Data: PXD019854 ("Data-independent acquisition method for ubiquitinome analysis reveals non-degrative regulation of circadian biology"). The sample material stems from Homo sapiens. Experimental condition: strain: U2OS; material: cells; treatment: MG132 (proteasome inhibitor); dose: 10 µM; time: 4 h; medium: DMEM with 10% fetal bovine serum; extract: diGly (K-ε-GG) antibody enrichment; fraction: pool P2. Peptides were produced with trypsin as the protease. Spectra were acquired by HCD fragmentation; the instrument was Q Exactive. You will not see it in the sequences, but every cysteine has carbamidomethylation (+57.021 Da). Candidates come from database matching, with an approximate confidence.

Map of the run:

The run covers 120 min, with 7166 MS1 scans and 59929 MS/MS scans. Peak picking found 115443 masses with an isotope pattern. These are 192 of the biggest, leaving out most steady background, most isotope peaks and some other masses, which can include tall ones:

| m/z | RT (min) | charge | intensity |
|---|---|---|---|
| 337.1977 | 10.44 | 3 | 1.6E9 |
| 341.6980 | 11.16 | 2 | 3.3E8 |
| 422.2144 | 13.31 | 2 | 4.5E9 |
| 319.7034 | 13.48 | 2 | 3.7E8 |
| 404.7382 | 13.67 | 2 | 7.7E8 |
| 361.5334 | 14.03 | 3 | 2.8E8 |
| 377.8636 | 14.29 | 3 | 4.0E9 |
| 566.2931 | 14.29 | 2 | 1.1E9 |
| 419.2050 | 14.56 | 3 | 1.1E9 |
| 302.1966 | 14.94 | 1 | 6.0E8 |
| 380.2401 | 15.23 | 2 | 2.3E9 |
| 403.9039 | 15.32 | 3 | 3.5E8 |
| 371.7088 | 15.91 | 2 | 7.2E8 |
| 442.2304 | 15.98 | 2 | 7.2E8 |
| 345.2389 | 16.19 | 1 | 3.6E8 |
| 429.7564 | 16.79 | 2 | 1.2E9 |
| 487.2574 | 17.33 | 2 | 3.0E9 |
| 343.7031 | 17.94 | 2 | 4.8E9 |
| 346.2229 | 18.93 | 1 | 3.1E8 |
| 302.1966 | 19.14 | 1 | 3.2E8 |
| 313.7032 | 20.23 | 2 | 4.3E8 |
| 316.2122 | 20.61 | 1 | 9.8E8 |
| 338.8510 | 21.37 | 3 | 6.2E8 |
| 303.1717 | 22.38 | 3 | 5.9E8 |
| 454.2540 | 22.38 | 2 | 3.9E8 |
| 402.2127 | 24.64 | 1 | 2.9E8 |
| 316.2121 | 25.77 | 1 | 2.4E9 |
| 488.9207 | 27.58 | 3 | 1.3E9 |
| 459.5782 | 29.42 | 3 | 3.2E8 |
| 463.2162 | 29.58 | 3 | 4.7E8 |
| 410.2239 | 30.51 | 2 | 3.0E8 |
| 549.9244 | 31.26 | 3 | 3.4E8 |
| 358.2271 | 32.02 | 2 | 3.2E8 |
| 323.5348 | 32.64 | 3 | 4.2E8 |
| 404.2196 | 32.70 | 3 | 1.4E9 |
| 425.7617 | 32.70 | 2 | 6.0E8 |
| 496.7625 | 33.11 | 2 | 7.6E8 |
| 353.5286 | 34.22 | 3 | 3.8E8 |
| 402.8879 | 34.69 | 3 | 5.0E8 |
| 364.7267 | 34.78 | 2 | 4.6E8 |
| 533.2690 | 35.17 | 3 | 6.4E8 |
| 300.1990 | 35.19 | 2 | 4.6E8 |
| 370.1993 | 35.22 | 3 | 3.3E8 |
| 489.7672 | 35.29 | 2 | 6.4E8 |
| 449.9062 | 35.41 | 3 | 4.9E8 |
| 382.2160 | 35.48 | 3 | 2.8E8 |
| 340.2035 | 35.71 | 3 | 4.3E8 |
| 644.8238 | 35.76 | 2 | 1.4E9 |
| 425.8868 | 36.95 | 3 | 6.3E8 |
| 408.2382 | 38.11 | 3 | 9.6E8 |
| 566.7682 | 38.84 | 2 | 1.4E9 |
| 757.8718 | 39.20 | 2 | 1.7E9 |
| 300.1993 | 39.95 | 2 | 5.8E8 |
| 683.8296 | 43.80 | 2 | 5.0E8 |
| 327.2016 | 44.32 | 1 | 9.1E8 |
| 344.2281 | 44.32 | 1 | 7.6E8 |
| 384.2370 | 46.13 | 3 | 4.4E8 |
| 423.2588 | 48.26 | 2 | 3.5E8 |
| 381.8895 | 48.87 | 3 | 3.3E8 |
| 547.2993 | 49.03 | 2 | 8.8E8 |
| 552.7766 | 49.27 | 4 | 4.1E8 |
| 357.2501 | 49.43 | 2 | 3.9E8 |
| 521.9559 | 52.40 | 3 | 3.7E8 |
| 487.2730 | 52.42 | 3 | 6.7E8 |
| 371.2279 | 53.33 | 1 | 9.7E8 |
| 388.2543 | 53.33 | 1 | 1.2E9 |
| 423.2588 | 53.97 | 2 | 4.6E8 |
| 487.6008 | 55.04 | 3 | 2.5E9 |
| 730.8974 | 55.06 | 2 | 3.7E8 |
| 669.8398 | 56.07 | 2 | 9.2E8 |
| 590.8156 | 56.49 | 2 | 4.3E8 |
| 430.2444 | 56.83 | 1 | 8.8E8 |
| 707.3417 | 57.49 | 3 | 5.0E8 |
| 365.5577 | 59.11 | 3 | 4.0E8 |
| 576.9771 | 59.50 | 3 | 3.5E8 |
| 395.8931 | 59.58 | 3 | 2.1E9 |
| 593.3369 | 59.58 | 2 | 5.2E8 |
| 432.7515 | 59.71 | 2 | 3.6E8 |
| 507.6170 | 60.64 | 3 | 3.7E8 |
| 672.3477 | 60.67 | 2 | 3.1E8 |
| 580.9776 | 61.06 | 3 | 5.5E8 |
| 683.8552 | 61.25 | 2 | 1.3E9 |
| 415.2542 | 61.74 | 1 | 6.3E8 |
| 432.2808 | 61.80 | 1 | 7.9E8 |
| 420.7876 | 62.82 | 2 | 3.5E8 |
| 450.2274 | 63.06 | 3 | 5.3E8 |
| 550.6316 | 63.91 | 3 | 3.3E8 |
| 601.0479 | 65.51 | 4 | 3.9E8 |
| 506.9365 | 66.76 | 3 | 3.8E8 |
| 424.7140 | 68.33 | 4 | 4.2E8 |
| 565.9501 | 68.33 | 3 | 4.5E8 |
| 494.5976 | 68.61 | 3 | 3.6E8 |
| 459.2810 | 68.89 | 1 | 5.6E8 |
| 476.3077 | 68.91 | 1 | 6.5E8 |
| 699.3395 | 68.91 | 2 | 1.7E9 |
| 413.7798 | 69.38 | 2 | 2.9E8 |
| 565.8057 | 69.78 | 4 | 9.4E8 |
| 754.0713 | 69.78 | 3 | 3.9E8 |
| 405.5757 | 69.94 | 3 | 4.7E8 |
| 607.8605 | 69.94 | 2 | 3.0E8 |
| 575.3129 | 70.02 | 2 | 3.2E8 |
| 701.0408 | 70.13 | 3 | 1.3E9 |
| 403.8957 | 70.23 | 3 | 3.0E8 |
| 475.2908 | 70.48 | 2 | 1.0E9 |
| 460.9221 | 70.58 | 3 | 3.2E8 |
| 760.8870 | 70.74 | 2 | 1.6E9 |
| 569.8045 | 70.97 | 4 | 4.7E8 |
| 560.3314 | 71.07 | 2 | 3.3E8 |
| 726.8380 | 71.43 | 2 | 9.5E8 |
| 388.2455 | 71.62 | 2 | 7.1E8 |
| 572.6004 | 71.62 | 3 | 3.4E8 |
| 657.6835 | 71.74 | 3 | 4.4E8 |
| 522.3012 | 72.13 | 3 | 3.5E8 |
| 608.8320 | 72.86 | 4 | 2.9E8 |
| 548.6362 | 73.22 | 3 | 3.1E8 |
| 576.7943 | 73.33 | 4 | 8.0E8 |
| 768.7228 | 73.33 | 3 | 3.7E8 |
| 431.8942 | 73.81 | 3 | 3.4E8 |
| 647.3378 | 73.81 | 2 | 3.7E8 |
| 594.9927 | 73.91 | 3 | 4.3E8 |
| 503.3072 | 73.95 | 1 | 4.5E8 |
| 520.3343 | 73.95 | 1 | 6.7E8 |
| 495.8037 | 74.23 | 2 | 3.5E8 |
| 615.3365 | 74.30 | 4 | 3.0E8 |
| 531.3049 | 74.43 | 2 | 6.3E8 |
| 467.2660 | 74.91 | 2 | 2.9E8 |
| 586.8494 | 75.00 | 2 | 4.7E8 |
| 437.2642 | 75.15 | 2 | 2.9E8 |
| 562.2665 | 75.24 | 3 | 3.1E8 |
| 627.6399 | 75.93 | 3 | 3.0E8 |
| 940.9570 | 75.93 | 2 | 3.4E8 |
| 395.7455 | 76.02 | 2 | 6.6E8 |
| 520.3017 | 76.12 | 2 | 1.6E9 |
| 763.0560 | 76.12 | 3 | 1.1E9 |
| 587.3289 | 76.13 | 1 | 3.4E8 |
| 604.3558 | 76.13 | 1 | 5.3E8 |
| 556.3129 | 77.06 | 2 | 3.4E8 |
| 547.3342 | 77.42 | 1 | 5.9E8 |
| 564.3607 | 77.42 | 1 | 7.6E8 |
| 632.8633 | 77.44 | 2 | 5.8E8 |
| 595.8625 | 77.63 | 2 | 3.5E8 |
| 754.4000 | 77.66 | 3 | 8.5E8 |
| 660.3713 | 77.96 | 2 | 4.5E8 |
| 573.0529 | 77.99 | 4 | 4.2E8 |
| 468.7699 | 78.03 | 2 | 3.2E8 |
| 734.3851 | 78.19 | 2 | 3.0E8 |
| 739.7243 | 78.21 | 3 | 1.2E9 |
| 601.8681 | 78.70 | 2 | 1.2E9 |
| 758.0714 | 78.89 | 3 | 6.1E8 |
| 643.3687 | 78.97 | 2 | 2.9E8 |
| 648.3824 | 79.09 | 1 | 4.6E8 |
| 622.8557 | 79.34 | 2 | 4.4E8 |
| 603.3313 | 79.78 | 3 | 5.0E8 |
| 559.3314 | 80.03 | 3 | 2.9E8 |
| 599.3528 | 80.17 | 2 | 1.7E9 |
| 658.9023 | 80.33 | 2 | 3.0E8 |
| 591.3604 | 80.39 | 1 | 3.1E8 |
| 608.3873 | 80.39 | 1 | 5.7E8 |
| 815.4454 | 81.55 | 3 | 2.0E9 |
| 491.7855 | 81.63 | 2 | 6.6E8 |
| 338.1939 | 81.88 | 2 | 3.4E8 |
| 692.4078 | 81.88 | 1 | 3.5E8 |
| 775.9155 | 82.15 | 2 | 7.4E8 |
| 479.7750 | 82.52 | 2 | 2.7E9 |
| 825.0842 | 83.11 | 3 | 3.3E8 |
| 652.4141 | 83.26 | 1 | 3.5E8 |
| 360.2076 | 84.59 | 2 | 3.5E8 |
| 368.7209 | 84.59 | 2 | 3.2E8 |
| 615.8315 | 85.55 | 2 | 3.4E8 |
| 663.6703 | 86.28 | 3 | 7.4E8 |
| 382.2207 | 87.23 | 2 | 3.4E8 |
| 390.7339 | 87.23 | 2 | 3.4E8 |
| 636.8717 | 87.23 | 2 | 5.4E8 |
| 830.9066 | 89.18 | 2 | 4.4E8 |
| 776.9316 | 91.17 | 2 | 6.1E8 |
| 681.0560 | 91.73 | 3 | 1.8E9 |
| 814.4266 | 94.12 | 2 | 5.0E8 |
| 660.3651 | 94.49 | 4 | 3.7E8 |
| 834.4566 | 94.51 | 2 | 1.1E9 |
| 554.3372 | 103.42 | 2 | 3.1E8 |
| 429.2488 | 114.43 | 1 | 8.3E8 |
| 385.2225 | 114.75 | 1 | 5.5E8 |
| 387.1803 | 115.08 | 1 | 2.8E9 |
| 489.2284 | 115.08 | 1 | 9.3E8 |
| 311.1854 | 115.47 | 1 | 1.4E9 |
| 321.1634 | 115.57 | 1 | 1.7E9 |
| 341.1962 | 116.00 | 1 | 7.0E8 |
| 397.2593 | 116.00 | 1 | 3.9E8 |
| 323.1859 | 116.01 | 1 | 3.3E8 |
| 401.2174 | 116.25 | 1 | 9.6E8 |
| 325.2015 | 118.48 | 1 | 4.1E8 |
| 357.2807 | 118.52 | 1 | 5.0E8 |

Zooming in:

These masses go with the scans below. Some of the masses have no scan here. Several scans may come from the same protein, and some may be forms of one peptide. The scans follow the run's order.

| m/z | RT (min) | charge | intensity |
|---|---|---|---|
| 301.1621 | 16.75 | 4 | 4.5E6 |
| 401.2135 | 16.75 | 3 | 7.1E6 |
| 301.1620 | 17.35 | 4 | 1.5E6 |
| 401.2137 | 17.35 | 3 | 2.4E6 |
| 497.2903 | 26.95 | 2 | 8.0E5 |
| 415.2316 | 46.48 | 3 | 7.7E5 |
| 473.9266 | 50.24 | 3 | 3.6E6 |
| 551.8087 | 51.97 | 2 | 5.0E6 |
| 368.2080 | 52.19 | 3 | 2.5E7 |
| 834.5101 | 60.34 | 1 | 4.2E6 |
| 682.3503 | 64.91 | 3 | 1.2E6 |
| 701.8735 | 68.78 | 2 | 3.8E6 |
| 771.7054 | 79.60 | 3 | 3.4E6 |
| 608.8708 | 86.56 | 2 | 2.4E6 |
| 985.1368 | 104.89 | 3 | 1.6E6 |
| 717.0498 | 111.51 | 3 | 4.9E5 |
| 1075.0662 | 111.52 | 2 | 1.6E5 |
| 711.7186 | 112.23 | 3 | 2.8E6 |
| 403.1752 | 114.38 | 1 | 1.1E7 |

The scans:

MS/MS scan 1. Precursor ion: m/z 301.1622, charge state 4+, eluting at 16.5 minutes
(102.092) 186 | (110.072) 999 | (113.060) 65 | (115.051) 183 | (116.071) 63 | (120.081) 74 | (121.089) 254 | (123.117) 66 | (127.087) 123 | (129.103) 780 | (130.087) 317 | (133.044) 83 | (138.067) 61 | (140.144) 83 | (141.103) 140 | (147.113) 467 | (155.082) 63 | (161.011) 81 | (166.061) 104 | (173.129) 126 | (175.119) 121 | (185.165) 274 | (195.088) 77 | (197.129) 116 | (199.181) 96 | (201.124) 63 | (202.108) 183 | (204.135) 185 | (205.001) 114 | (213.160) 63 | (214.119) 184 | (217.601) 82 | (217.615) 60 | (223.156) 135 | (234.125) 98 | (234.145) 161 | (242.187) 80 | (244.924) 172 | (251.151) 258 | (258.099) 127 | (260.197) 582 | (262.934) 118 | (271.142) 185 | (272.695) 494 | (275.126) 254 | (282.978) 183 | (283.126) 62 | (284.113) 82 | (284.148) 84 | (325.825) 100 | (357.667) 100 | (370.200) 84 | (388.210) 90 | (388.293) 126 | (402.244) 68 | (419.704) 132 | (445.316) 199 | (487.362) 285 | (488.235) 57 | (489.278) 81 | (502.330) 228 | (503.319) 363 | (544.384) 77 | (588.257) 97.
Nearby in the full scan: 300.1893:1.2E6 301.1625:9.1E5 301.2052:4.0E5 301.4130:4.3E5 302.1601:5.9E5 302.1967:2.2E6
Best candidate: LLHHLCGHSK
Est. probability: 98%
Lower-ranked matches: n/a
Source protein: Fanconi anemia group D2 protein (FANCD2, Q9BXW9)
Marked peaks: 110.072 -> immonium H; 129.103 -> y1-H2O; 130.087 -> y1-NH3; 133.044 -> immonium C(cam); 147.113 -> y1; 199.181 -> a2; 234.145 -> y2; 251.151 -> b4++; 325.825 -> y8+++; 388.210 -> LHH internal; 419.704 -> y7++; 488.235 -> y8++; 588.257 -> y5

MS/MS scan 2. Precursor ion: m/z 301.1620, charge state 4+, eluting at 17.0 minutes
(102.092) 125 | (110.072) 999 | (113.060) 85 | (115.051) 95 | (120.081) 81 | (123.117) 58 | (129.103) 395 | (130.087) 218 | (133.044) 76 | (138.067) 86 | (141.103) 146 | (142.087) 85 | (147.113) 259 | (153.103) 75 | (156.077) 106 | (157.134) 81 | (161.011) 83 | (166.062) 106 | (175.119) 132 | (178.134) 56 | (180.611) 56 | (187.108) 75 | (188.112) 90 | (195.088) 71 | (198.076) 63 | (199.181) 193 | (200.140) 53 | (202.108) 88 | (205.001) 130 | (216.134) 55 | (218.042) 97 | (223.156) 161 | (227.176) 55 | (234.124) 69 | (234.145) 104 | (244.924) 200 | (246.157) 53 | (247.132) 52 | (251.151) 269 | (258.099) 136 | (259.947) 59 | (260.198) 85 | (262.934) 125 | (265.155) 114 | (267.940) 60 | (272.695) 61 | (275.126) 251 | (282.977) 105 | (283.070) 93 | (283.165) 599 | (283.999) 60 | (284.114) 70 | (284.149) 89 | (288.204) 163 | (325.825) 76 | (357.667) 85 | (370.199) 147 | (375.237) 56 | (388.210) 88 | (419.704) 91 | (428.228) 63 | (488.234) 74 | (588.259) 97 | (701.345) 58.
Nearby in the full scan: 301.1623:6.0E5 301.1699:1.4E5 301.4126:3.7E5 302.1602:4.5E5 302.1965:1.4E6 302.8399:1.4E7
The same precursor as scan 1. Shared peaks include scan 1's b4++, y1, y2, y5, y7++, y8++ and y8+++.
Best candidate: LLHHLCGHSK
Est. probability: 99%
Lower-ranked matches: n/a
Source protein: Fanconi anemia group D2 protein (FANCD2, Q9BXW9)
Marked peaks: 110.072 -> immonium H; 129.103 -> y1-H2O; 130.087 -> y1-NH3; 133.044 -> immonium C(cam); 147.113 -> y1; 199.181 -> a2; 216.134 -> y2-H2O; 227.176 -> b2; 234.145 -> y2; 251.151 -> b4++; 325.825 -> y8+++; 388.210 -> LHH internal; 419.704 -> y7++; 428.228 -> y4; 488.234 -> y8++; 588.259 -> y5; 701.345 -> y6

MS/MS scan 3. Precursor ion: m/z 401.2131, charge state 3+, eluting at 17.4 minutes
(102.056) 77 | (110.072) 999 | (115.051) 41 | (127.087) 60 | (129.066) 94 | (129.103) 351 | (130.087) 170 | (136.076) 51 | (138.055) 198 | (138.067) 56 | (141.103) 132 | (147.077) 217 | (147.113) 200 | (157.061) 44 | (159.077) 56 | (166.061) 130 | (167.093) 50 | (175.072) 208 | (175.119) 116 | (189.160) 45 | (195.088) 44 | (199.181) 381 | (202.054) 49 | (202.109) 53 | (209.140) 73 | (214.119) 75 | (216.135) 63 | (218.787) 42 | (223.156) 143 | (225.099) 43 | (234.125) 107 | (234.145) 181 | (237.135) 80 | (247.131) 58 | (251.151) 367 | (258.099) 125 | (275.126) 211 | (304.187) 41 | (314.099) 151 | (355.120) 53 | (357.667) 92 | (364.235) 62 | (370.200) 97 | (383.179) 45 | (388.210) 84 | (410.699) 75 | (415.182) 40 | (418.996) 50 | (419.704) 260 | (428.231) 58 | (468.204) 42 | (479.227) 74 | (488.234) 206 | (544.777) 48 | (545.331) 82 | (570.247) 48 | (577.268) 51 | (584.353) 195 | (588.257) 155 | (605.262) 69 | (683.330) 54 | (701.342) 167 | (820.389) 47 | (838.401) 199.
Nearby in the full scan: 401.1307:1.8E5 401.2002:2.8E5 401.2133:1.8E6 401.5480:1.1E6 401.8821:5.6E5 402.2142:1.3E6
The same neutral mass as scan 2, in a different charge state and at about the same time. The peaks in common include that scan's b4++, y1, y2, y4, y5, y6, y7++ and y8++.
Best candidate: LLHHLCGHSK
Est. probability: 99%
Lower-ranked matches: n/a
Source protein: Fanconi anemia group D2 protein (FANCD2, Q9BXW9)
Marked peaks: 110.072 -> immonium H; 129.103 -> y1-H2O; 130.087 -> y1-NH3; 147.113 -> y1; 167.093 -> GH-CO internal; 195.088 -> GH internal; 199.181 -> a2; 216.135 -> y2-H2O; 225.099 -> HS internal; 234.145 -> y2; 247.131 -> HH-CO internal; 251.151 -> b4++; 275.126 -> HH internal; 355.120 -> CGH internal; 364.235 -> b3; 388.210 -> LHH internal; 410.699 -> y7-H2O++; 419.704 -> y7++; 428.231 -> y4; 468.204 -> HLCG internal; 479.227 -> y8-H2O++; 488.234 -> y8++; 544.777 -> y9++; 570.247 -> y5-H2O; 588.257 -> y5; 683.330 -> y6-H2O; 701.342 -> y6; 820.389 -> y7-H2O; 838.401 -> y7

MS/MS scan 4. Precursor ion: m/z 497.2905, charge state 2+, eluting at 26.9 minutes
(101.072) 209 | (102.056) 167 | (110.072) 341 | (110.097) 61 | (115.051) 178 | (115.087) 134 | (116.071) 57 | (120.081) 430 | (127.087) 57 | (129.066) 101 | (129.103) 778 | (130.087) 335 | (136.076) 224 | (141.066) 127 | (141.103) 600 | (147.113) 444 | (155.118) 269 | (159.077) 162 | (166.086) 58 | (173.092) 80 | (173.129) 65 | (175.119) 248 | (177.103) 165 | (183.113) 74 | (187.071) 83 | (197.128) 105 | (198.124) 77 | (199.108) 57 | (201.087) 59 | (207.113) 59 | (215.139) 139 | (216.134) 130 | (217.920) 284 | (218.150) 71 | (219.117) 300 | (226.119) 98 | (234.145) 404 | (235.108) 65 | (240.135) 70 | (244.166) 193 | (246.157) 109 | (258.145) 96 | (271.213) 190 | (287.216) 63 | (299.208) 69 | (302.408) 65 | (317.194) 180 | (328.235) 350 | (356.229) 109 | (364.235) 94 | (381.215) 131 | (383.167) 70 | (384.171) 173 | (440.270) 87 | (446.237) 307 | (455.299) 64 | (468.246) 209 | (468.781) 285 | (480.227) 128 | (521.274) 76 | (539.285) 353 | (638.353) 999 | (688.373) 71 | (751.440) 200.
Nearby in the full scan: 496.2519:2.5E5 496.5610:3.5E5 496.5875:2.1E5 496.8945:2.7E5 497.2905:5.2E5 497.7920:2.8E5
Best candidate: K[+114.0429]IVASFSK
Est. probability: 99%
Lower-ranked matches: n/a
Source protein: F-box only protein 21 (FBXO21, O94952)
Marked peaks: 120.081 -> immonium F; 129.103 -> y1-H2O; 130.087 -> y1-NH3; 147.113 -> y1; 216.134 -> y2-H2O; 234.145 -> y2; 240.135 -> VAS-H2O internal; 258.145 -> VAS internal; 328.235 -> a2; 356.229 -> b2; 381.215 -> y3; 455.299 -> b3; 468.246 -> y4; 521.274 -> y5-H2O; 539.285 -> y5; 638.353 -> y6; 751.440 -> y7

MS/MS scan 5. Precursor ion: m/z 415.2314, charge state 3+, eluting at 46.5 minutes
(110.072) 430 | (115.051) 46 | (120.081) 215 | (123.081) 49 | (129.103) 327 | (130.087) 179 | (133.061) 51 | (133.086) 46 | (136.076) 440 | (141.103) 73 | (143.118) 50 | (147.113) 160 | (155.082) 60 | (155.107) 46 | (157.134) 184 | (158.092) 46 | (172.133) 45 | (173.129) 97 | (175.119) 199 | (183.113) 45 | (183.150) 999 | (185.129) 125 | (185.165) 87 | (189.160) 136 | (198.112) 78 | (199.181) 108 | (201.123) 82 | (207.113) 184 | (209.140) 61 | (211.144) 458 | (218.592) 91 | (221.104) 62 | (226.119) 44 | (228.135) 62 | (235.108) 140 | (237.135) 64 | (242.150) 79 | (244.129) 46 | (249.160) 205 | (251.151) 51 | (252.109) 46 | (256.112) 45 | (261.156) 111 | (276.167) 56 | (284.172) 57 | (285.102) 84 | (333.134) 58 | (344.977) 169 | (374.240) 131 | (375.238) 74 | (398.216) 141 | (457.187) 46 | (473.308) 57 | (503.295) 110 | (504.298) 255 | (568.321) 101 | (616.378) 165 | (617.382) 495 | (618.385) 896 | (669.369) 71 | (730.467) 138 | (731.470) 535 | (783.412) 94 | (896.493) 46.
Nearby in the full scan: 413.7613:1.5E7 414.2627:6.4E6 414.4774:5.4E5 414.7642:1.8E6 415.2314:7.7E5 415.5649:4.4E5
Best candidate: IAYLNTGIGGHK
Est. probability: 98%
Lower-ranked matches: n/a
Source protein: Transcriptional repressor p66-beta (GATAD2B, Q8WXI9)
Marked peaks: 110.072 -> immonium H; 129.103 -> y1-H2O; 130.087 -> y1-NH3; 136.076 -> immonium Y; 147.113 -> y1; 157.134 -> a2; 185.129 -> b2; 228.135 -> GIG internal; 252.109 -> GGH internal; 284.172 -> y2; 398.216 -> y4; 568.321 -> y6; 669.369 -> y7; 783.412 -> y8; 896.493 -> y9

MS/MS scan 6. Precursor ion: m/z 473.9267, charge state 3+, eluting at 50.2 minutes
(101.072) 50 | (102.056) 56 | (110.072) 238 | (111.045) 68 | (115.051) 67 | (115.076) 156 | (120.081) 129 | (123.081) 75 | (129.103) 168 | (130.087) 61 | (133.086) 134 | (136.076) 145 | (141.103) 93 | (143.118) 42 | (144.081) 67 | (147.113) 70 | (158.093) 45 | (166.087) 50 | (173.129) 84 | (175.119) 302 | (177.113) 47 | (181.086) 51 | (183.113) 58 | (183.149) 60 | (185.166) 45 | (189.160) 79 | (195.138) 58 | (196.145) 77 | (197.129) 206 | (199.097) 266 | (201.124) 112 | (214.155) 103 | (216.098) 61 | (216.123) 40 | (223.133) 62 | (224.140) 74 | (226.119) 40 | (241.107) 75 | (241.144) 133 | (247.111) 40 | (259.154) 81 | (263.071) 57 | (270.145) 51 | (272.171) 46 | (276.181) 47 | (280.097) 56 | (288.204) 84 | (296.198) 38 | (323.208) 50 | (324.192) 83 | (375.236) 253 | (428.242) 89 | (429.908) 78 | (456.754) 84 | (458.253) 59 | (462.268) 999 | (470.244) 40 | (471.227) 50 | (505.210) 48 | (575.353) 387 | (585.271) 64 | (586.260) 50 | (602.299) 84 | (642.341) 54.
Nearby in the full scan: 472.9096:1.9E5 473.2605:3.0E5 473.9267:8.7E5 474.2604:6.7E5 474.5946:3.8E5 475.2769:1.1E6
Best candidate: QLVM[+15.9949]DK[+114.0429]LSSIR
Est. probability: 99%
Lower-ranked matches: n/a
Source protein: Fanconi anemia group D2 protein (FANCD2, Q9BXW9)
Marked peaks: 101.072 -> a1; 158.093 -> y1-NH3; 173.129 -> LS-CO internal; 175.119 -> y1; 183.113 -> LS-H2O internal; 201.124 -> LS internal; 214.155 -> a2; 224.140 -> b2-H2O; 247.111 -> VM[+15.9949] internal; 263.071 -> M[+15.9949]D internal; 288.204 -> y2; 323.208 -> b3-H2O; 324.192 -> b3-NH3; 375.236 -> y3; 458.253 -> y7-NH3++; 462.268 -> y4; 470.244 -> b4-H2O; 471.227 -> b4-NH3; 505.210 -> M[+15.9949]DK[+114.0429] internal; 575.353 -> y5; 585.271 -> b5-H2O; 586.260 -> b5-NH3

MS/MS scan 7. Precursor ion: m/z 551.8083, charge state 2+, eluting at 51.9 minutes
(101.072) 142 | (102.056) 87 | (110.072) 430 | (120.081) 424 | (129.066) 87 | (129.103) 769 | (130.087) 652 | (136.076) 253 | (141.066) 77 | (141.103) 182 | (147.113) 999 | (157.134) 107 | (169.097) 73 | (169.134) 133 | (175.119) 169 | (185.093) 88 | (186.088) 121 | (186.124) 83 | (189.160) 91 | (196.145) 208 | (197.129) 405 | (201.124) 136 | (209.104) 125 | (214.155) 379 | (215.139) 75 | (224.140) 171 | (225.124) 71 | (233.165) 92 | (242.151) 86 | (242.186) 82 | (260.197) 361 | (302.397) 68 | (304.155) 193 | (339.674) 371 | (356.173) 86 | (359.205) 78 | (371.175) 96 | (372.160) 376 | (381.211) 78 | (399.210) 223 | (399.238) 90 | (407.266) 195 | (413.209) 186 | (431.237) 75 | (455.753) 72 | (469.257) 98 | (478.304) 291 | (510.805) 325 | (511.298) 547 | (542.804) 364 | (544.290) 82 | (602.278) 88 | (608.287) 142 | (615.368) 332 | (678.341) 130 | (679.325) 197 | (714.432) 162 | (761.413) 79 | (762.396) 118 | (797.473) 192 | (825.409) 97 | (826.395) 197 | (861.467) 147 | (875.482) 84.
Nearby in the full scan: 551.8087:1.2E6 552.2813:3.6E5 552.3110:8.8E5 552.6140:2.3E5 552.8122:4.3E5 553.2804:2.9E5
Best candidate: QLM[+15.9949]VHAFIK
Est. probability: 99%
Lower-ranked matches: n/a
Source protein: Dual specificity mitogen-activated protein kinase kinase 1 (MAP2K1, Q02750)
Marked peaks: 101.072 -> a1; 110.072 -> immonium H; 120.081 -> immonium F; 129.103 -> y1-H2O; 130.087 -> y1-NH3; 147.113 -> y1; 209.104 -> HA internal; 214.155 -> a2; 224.140 -> b2-H2O; 225.124 -> b2-NH3; 242.151 -> b2; 242.186 -> y2-H2O; 260.197 -> y2; 304.155 -> b5-H2O++; 339.674 -> b6-H2O++; 356.173 -> HAF internal; 371.175 -> b3-H2O; 372.160 -> b3-NH3; 399.238 -> y7-CH4SO++; 407.266 -> y3; 413.209 -> b7-H2O++; 431.237 -> y7++; 469.257 -> HAFI internal; 478.304 -> y4; 542.804 -> p-H2O++; 608.287 -> b5-NH3; 615.368 -> y5; 678.341 -> b6-H2O; 679.325 -> b6-NH3; 714.432 -> y6; 797.473 -> y7-CH4SO; 825.409 -> b7-H2O; 826.395 -> b7-NH3; 861.467 -> y7

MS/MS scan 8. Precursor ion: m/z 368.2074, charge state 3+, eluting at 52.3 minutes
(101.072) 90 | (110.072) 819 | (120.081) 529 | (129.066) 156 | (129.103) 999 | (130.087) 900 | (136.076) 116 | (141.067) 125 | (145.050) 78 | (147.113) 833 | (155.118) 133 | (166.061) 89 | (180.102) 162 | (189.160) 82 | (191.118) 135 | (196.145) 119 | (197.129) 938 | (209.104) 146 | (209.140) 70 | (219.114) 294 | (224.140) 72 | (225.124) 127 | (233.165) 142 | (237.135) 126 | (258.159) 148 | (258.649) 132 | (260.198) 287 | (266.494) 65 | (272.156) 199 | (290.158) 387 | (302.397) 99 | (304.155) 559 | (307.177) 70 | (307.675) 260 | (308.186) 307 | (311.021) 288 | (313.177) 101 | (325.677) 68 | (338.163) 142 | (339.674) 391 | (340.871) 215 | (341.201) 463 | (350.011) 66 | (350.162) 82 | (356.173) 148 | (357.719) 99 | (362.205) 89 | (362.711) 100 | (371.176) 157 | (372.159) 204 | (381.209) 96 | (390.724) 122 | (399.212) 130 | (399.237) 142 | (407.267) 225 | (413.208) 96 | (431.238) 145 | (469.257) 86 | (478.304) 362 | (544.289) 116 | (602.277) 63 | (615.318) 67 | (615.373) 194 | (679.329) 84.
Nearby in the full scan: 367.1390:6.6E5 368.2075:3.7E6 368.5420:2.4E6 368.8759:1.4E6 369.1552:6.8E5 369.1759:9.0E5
Same neutral mass as scan 7, in a different charge state and at about the same time. Recurring here: that scan's y1, y2, y3, y4 and y7++.
Best candidate: QLM[+15.9949]VHAFIK
Est. probability: 99%
Lower-ranked matches: n/a
Source protein: Dual specificity mitogen-activated protein kinase kinase 1 (MAP2K1, Q02750)
Marked peaks: 101.072 -> a1; 110.072 -> immonium H; 120.081 -> immonium F; 129.103 -> y1-H2O; 130.087 -> y1-NH3; 147.113 -> y1; 191.118 -> AF-CO internal; 209.104 -> HA internal; 209.140 -> VH-CO internal; 219.114 -> AF internal; 224.140 -> b2-H2O; 225.124 -> b2-NH3; 237.135 -> VH internal; 260.198 -> y2; 304.155 -> b5-H2O++; 308.186 -> y5++; 339.674 -> b6-H2O++; 356.173 -> HAF internal; 357.719 -> y6++; 362.205 -> p-H2O+++; 371.176 -> b3-H2O; 372.159 -> b3-NH3; 399.237 -> y7-CH4SO++; 407.267 -> y3; 413.208 -> b7-H2O++; 431.238 -> y7++; 469.257 -> HAFI internal; 478.304 -> y4; 679.329 -> b6-NH3

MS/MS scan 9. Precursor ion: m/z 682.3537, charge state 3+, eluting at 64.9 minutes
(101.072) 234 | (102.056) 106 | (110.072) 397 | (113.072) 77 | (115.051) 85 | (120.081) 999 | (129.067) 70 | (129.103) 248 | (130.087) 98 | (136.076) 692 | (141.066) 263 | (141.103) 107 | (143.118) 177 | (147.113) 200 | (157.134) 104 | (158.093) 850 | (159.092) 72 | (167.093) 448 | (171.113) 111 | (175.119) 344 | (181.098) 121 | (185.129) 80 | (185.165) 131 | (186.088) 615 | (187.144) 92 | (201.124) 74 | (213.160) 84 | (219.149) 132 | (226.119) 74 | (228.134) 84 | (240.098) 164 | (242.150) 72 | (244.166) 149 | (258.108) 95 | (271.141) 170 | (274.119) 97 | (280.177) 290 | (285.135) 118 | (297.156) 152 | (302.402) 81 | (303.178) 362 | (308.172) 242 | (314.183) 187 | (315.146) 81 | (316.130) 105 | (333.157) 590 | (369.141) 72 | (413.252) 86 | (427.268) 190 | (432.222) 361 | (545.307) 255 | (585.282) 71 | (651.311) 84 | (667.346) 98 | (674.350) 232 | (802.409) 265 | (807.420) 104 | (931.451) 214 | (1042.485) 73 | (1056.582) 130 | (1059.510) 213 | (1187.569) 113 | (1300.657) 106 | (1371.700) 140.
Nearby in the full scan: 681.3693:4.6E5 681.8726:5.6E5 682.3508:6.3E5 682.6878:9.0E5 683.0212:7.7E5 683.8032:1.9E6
Best candidate: NAFVK[+114.0429]ALQQEQEIEQR
Est. probability: 99%
Lower-ranked matches: n/a
Source protein: Transcriptional repressor p66-beta (GATAD2B, Q8WXI9)
Marked peaks: 101.072 -> immonium Q; 102.056 -> immonium E; 120.081 -> immonium F; 157.134 -> AL-CO internal; 158.093 -> a2; 175.119 -> y1; 185.129 -> AL internal; 186.088 -> b2; 240.098 -> QE-H2O internal; 242.150 -> LQ internal; 258.108 -> QE internal; 303.178 -> y2; 314.183 -> K[+114.0429]A internal; 315.146 -> b3-H2O; 316.130 -> b3-NH3; 333.157 -> b3; 413.252 -> VK[+114.0429]A internal; 427.268 -> K[+114.0429]AL internal; 432.222 -> b4; 545.307 -> y4; 585.282 -> y9-H2O++; 802.409 -> y6; 807.420 -> b13++; 931.451 -> y7; 1042.485 -> y8-NH3; 1059.510 -> y8; 1187.569 -> y9; 1300.657 -> y10; 1371.700 -> b11

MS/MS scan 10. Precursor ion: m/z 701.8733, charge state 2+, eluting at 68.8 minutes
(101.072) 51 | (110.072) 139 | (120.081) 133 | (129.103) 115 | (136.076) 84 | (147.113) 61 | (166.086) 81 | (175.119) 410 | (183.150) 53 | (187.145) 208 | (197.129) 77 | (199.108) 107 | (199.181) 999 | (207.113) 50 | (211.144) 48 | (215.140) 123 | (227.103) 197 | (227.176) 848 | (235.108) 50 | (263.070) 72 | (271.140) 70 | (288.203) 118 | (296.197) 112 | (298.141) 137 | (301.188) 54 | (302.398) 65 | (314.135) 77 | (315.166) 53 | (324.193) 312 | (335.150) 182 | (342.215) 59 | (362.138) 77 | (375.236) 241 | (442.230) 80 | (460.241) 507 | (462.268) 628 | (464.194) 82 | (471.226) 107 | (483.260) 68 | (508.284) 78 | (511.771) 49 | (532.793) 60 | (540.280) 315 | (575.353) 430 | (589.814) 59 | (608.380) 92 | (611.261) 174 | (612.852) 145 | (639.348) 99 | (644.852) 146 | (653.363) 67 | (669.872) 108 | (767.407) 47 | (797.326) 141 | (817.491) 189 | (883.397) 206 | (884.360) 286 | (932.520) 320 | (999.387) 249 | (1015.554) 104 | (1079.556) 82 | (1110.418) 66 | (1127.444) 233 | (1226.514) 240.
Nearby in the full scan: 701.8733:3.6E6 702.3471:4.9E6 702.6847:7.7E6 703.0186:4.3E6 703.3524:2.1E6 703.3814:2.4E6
Against scan 6, this peptide measures about 17.03 Da lighter. Shared peaks include scan 6's y1, y2, y3, y4 and y5.
Best candidate: [-17.0265]-QLVM[+15.9949]DK[+114.0429]LSSIR
Est. probability: 99%
Lower-ranked matches: n/a
Source protein: Fanconi anemia group D2 protein (FANCD2, Q9BXW9)
Marked peaks: 101.072 -> immonium Q; 175.119 -> y1; 197.129 -> a2; 207.113 -> b2-H2O; 288.203 -> y2; 296.197 -> a3; 324.193 -> b3; 362.138 -> VM[+15.9949]D internal; 375.236 -> y3; 462.268 -> y4; 471.226 -> b4; 508.284 -> y8-CH4SO++; 540.280 -> y8++; 575.353 -> y5; 589.814 -> y9++; 669.872 -> p-CH4SO++; 817.491 -> y6; 932.520 -> y7; 1015.554 -> y8-CH4SO; 1079.556 -> y8

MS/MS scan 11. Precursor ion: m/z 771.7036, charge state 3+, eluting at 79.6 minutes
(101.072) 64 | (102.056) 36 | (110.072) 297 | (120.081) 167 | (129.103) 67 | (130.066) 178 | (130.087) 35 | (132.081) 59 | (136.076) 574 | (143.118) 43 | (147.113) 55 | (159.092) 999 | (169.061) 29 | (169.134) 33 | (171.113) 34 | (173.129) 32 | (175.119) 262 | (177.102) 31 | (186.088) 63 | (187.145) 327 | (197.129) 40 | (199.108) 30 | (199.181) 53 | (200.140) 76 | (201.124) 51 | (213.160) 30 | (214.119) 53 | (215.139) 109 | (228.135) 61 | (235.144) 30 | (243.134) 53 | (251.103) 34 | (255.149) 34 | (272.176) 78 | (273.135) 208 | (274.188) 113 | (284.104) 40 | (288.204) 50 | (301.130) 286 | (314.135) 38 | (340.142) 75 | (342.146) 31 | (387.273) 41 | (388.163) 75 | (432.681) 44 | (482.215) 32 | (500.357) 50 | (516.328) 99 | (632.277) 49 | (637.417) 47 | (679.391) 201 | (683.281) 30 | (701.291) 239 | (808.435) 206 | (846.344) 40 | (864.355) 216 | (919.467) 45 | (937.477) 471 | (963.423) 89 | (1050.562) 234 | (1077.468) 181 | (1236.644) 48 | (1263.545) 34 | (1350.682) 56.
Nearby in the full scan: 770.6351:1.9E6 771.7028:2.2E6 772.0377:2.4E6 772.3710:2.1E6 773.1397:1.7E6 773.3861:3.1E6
Best candidate: HYSPTDYVNWLEEYK[+114.0429]VR
Est. probability: 99%
Lower-ranked matches: n/a
Source protein: F-box only protein 21 (FBXO21, O94952)
Marked peaks: 102.056 -> immonium E; 110.072 -> immonium H; 136.076 -> immonium Y; 159.092 -> immonium W; 171.113 -> PT-CO internal; 175.119 -> y1; 199.108 -> PT internal; 214.119 -> VN internal; 215.139 -> LE-CO internal; 243.134 -> LE internal; 251.103 -> YS internal; 273.135 -> a2; 274.188 -> y2; 301.130 -> b2; 314.135 -> PTD internal; 342.146 -> b6-H2O++; 388.163 -> b3; 432.681 -> b7++; 482.215 -> b8++; 516.328 -> y3; 632.277 -> b10++; 679.391 -> y4; 683.281 -> b6-H2O; 701.291 -> b6; 808.435 -> y5; 846.344 -> b7-H2O; 864.355 -> b7; 919.467 -> y6-H2O; 937.477 -> y6; 963.423 -> b8; 1050.562 -> y7; 1077.468 -> b9; 1236.644 -> y8; 1263.545 -> b10; 1350.682 -> y9

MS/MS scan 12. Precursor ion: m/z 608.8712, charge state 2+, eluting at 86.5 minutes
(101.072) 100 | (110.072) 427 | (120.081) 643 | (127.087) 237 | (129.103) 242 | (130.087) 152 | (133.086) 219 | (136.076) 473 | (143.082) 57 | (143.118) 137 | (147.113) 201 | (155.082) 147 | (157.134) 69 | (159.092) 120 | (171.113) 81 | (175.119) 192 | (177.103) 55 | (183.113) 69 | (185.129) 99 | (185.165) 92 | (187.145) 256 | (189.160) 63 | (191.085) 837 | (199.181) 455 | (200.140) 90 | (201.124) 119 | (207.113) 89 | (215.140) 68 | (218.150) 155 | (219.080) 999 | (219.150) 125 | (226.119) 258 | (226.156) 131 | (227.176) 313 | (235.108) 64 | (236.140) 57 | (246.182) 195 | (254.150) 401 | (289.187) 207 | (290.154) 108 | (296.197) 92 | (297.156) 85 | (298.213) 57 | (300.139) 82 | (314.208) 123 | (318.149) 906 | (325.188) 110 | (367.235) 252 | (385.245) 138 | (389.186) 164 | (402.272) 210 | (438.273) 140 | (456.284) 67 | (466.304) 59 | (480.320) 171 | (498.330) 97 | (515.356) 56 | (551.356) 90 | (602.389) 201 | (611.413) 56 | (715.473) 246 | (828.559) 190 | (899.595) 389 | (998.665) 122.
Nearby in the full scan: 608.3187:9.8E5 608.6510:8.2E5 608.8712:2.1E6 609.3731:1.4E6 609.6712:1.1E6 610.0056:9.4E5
Best candidate: M[+15.9949]AVAIISILAAK
Est. probability: 99%
Lower-ranked matches: n/a
Source protein: Protein zyg-11 homolog B (ZYG11B, Q9C0D3)
Marked peaks: 129.103 -> y1-H2O; 130.087 -> y1-NH3; 143.082 -> AA internal; 143.118 -> AV-CO internal; 147.113 -> y1; 155.082 -> b2-CH4SO; 157.134 -> AI-CO internal; 171.113 -> AV internal; 185.129 -> AI internal; 191.085 -> a2; 199.181 -> II-CO internal; 200.140 -> y2-H2O; 201.124 -> y2-NH3; 218.150 -> y2; 219.080 -> b2; 227.176 -> II internal; 254.150 -> b3-CH4SO; 289.187 -> y3; 290.154 -> a3; 296.197 -> IIS-H2O internal; 298.213 -> AII internal; 300.139 -> b3-H2O; 314.208 -> IIS internal; 318.149 -> b3; 325.188 -> b4-CH4SO; 385.245 -> y4-NH3; 389.186 -> b4; 402.272 -> y4; 438.273 -> b5-CH4SO; 498.330 -> y5-NH3; 515.356 -> y5; 551.356 -> b6-CH4SO; 602.389 -> y6; 715.473 -> y7; 828.559 -> y8; 899.595 -> y9; 998.665 -> y10

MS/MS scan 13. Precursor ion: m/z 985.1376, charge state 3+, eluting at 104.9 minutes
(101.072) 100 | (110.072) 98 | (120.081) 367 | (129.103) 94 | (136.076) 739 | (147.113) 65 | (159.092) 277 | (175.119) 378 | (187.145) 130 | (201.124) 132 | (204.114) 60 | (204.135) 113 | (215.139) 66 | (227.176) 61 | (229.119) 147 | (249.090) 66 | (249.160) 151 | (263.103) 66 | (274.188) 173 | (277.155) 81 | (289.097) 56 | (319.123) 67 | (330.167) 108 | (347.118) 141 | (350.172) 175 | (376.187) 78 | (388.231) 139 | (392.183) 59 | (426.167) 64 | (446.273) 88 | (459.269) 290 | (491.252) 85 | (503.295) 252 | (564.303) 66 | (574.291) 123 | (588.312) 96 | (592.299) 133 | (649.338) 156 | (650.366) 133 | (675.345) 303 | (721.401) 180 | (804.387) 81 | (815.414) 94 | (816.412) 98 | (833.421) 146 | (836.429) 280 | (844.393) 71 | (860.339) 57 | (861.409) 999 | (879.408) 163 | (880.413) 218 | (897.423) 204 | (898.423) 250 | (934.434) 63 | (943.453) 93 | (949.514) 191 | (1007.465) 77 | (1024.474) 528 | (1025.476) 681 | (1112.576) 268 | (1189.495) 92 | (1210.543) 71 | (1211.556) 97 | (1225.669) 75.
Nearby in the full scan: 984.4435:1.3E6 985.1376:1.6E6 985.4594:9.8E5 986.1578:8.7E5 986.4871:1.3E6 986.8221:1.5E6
Best candidate: WCQGAEGATLDIFDYIYIDAFGK[+114.0429]GK as its M+1 isotope
Est. probability: 98%
Lower-ranked matches: n/a
Source protein: F-box only protein 21 (FBXO21, O94952)
Marked peaks: 101.072 -> immonium Q; 120.081 -> immonium F; 129.103 -> y1-H2O; 136.076 -> immonium Y; 147.113 -> y1; 159.092 -> immonium W; 204.135 -> y2; 319.123 -> a2; 330.167 -> TLD internal; 347.118 -> b2; 376.187 -> DIF internal; 392.183 -> DYI internal; 426.167 -> FDY internal; 446.273 -> y3; 503.295 -> y4; 650.366 -> y5; 721.401 -> y6; 836.429 -> y7; 860.339 -> b8; 949.514 -> y8; 1112.576 -> y9; 1189.495 -> b11; 1225.669 -> y10

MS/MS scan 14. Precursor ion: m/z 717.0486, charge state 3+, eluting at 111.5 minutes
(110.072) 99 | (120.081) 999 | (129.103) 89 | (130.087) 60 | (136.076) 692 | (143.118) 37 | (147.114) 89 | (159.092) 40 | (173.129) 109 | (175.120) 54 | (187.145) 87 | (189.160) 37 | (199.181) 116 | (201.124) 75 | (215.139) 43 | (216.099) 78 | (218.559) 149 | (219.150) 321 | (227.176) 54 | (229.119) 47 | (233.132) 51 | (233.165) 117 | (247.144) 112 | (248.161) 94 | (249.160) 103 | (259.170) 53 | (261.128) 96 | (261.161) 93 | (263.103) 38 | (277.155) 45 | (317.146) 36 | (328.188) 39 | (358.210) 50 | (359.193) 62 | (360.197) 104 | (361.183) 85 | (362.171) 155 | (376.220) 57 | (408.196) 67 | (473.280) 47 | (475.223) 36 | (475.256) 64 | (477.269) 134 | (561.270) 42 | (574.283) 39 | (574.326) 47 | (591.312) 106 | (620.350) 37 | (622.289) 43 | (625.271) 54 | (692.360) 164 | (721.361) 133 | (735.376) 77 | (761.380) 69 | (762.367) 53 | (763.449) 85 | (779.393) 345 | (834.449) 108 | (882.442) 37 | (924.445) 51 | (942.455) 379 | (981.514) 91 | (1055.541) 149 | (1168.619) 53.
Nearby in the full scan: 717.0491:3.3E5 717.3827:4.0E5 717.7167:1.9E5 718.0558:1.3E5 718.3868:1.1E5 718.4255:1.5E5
Best candidate: VFDLVM[+15.9949]LFIIYSTNTQTK
Est. probability: 99%
Lower-ranked matches: n/a
Source protein: Fanconi anemia group D2 protein (FANCD2, Q9BXW9)
Marked peaks: 120.081 -> immonium F; 129.103 -> y1-H2O; 130.087 -> y1-NH3; 136.076 -> immonium Y; 147.114 -> y1; 199.181 -> II-CO internal; 201.124 -> DL-CO internal; 216.099 -> TN internal; 219.150 -> a2; 227.176 -> II internal; 229.119 -> DL internal; 233.132 -> M[+15.9949]L-CO internal; 233.165 -> LF-CO internal; 247.144 -> b2; 248.161 -> y2; 249.160 -> IY-CO internal; 261.128 -> M[+15.9949]L internal; 261.161 -> LF internal; 263.103 -> FD internal; 277.155 -> IY internal; 317.146 -> TNT internal; 328.188 -> DLV internal; 358.210 -> y3-H2O; 359.193 -> y3-NH3; 360.197 -> LVM[+15.9949] internal; 362.171 -> b3; 376.220 -> y3; 408.196 -> M[+15.9949]LF internal; 473.280 -> LVM[+15.9949]L internal; 475.223 -> DLVM[+15.9949] internal; 475.256 -> b4; 477.269 -> y4; 574.283 -> y5-NH3; 574.326 -> b5; 591.312 -> y5; 692.360 -> y6; 721.361 -> b6; 761.380 -> y7-H2O; 762.367 -> y7-NH3; 779.393 -> y7; 834.449 -> b7; 924.445 -> y8-H2O; 942.455 -> y8; 981.514 -> b8; 1055.541 -> y9; 1168.619 -> y10

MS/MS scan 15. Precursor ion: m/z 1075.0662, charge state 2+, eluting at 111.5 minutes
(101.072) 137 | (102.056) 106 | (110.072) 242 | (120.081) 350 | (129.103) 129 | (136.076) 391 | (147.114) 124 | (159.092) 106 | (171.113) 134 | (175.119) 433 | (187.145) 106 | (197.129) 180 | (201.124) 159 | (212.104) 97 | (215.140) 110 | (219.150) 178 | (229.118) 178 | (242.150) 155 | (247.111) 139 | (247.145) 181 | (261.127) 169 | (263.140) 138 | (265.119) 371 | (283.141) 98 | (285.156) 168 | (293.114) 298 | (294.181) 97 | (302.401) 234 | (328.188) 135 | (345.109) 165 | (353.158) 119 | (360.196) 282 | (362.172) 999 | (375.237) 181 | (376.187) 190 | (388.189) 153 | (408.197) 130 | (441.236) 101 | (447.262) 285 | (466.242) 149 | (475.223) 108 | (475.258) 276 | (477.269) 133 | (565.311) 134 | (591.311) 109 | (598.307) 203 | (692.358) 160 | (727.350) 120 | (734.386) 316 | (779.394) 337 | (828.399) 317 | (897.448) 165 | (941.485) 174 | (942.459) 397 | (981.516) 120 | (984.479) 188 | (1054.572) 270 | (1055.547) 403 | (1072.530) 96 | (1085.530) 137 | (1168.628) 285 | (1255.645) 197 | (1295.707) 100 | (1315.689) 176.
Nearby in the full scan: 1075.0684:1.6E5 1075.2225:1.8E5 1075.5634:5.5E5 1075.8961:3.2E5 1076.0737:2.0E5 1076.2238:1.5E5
Same neutral mass as scan 14, at another charge and at about the same time. The peaks in common include scan 14's y1, y4, y5, y6, y7, y8, y9 and y10.
Best candidate: VFDLVM[+15.9949]LFIIYSTNTQTK
Est. probability: 99%
Lower-ranked matches: n/a
Source protein: Fanconi anemia group D2 protein (FANCD2, Q9BXW9)
Marked peaks: 101.072 -> immonium Q; 120.081 -> immonium F; 129.103 -> y1-H2O; 136.076 -> immonium Y; 147.114 -> y1; 219.150 -> a2; 247.145 -> b2; 328.188 -> DLV internal; 360.196 -> LVM[+15.9949] internal; 362.172 -> b3; 376.187 -> FDL internal; 408.197 -> M[+15.9949]LF internal; 447.262 -> a4; 475.223 -> DLVM[+15.9949] internal; 475.258 -> b4; 477.269 -> y4; 591.311 -> y5; 692.358 -> y6; 779.394 -> y7; 942.459 -> y8; 981.516 -> b8; 1055.547 -> y9; 1168.628 -> y10; 1315.689 -> y11

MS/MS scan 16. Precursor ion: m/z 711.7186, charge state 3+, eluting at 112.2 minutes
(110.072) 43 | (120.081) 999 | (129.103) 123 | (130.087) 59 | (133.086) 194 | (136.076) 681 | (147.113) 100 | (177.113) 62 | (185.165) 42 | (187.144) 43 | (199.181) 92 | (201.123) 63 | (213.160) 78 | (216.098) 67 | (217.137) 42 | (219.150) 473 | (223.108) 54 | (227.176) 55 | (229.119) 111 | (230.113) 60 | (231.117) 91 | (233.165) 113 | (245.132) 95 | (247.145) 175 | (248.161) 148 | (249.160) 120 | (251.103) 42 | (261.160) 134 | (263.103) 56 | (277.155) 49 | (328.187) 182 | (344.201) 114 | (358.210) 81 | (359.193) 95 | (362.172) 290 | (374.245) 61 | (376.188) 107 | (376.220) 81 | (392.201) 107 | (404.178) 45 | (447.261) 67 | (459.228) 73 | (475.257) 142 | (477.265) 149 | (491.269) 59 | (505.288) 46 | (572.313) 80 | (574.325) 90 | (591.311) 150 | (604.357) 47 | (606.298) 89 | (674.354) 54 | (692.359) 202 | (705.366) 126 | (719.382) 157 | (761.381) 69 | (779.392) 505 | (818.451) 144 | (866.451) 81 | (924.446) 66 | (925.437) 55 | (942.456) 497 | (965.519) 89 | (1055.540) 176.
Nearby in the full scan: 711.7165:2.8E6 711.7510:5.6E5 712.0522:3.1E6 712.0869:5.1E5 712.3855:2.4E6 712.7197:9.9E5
Compared with scan 15, this peptide measures about 15.98 Da lighter. The peaks in common include scan 15's b4, y1, y4, y5, y6, y7, y8 and y9. Shifted by that mass: scan 15's b8 to 965.519.
Best candidate: VFDLVMLFIIYSTNTQTK
Est. probability: 99%
Lower-ranked matches: n/a
Source protein: Fanconi anemia group D2 protein (FANCD2, Q9BXW9)
Marked peaks: 120.081 -> immonium F; 129.103 -> y1-H2O; 130.087 -> y1-NH3; 136.076 -> immonium Y; 147.113 -> y1; 185.165 -> LV-CO internal; 199.181 -> II-CO internal; 201.123 -> DL-CO internal; 213.160 -> LV internal; 216.098 -> TN internal; 217.137 -> ML-CO internal; 219.150 -> a2; 223.108 -> YS-CO internal; 227.176 -> II internal; 229.119 -> DL internal; 230.113 -> TQ internal; 231.117 -> VM internal; 233.165 -> LF-CO internal; 245.132 -> ML internal; 247.145 -> b2; 248.161 -> y2; 249.160 -> IY-CO internal; 251.103 -> YS internal; 261.160 -> LF internal; 263.103 -> FD internal; 277.155 -> IY internal; 328.187 -> DLV internal; 344.201 -> LVM internal; 358.210 -> y3-H2O; 359.193 -> y3-NH3; 362.172 -> b3; 374.245 -> LFI internal; 376.188 -> FDL internal; 376.220 -> y3; 392.201 -> MLF internal; 404.178 -> STNT internal; 447.261 -> a4; 459.228 -> DLVM internal; 475.257 -> b4; 477.265 -> y4; 491.269 -> VMLF internal; 505.288 -> MLFI internal; 574.325 -> b5; 591.311 -> y5; 674.354 -> y6-H2O; 692.359 -> y6; 705.366 -> b6; 761.381 -> y7-H2O; 779.392 -> y7; 818.451 -> b7; 924.446 -> y8-H2O; 942.456 -> y8; 965.519 -> b8; 1055.540 -> y9

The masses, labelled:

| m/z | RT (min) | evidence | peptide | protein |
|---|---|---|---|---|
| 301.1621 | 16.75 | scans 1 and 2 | LLHHLCGHSK | FANCD2 |
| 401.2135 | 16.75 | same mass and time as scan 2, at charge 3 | LLHHLCGHSK | FANCD2 |
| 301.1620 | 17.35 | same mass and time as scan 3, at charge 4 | LLHHLCGHSK | FANCD2 |
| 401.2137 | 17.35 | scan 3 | LLHHLCGHSK | FANCD2 |
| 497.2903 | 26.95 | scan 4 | K[+114.0429]IVASFSK | FBXO21 |
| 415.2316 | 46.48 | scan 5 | IAYLNTGIGGHK | GATAD2B |
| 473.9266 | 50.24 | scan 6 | QLVM[+15.9949]DK[+114.0429]LSSIR | FANCD2 |
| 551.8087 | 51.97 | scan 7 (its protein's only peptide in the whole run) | QLM[+15.9949]VHAFIK | MAP2K1 (rests on one peptide) |
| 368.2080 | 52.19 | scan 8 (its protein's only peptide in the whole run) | QLM[+15.9949]VHAFIK | MAP2K1 (rests on one peptide) |
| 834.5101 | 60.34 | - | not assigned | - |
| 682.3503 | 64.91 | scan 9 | NAFVK[+114.0429]ALQQEQEIEQR | GATAD2B |
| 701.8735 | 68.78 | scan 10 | [-17.0265]-QLVM[+15.9949]DK[+114.0429]LSSIR | FANCD2 |
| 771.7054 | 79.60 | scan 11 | HYSPTDYVNWLEEYK[+114.0429]VR | FBXO21 |
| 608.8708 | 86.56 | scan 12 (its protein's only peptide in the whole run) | M[+15.9949]AVAIISILAAK | ZYG11B (rests on one peptide) |
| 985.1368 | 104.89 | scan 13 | WCQGAEGATLDIFDYIYIDAFGK[+114.0429]GK as its M+1 isotope | FBXO21 |
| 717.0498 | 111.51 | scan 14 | VFDLVM[+15.9949]LFIIYSTNTQTK | FANCD2 |
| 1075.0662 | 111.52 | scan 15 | VFDLVM[+15.9949]LFIIYSTNTQTK | FANCD2 |
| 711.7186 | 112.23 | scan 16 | VFDLVMLFIIYSTNTQTK | FANCD2 |
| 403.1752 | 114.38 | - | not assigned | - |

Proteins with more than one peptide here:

- Scans 1, 2, 3, 6, 10, 14, 15 and 16: 3 peptides of Fanconi anemia group D2 protein (FANCD2, Q9BXW9). These scans cover residues 264-274, 379-396 and 1337-1346 of its 1451 residues.
- Scans 4, 11 and 13: 3 peptides of F-box only protein 21 (FBXO21, O94952). These scans cover residues 87-103, 112-119 and 332-356 of its 628 residues.
- Scans 5 and 9: 2 peptides of Transcriptional repressor p66-beta (GATAD2B, Q8WXI9). These scans cover residues 463-478 and 553-564 of its 593 residues.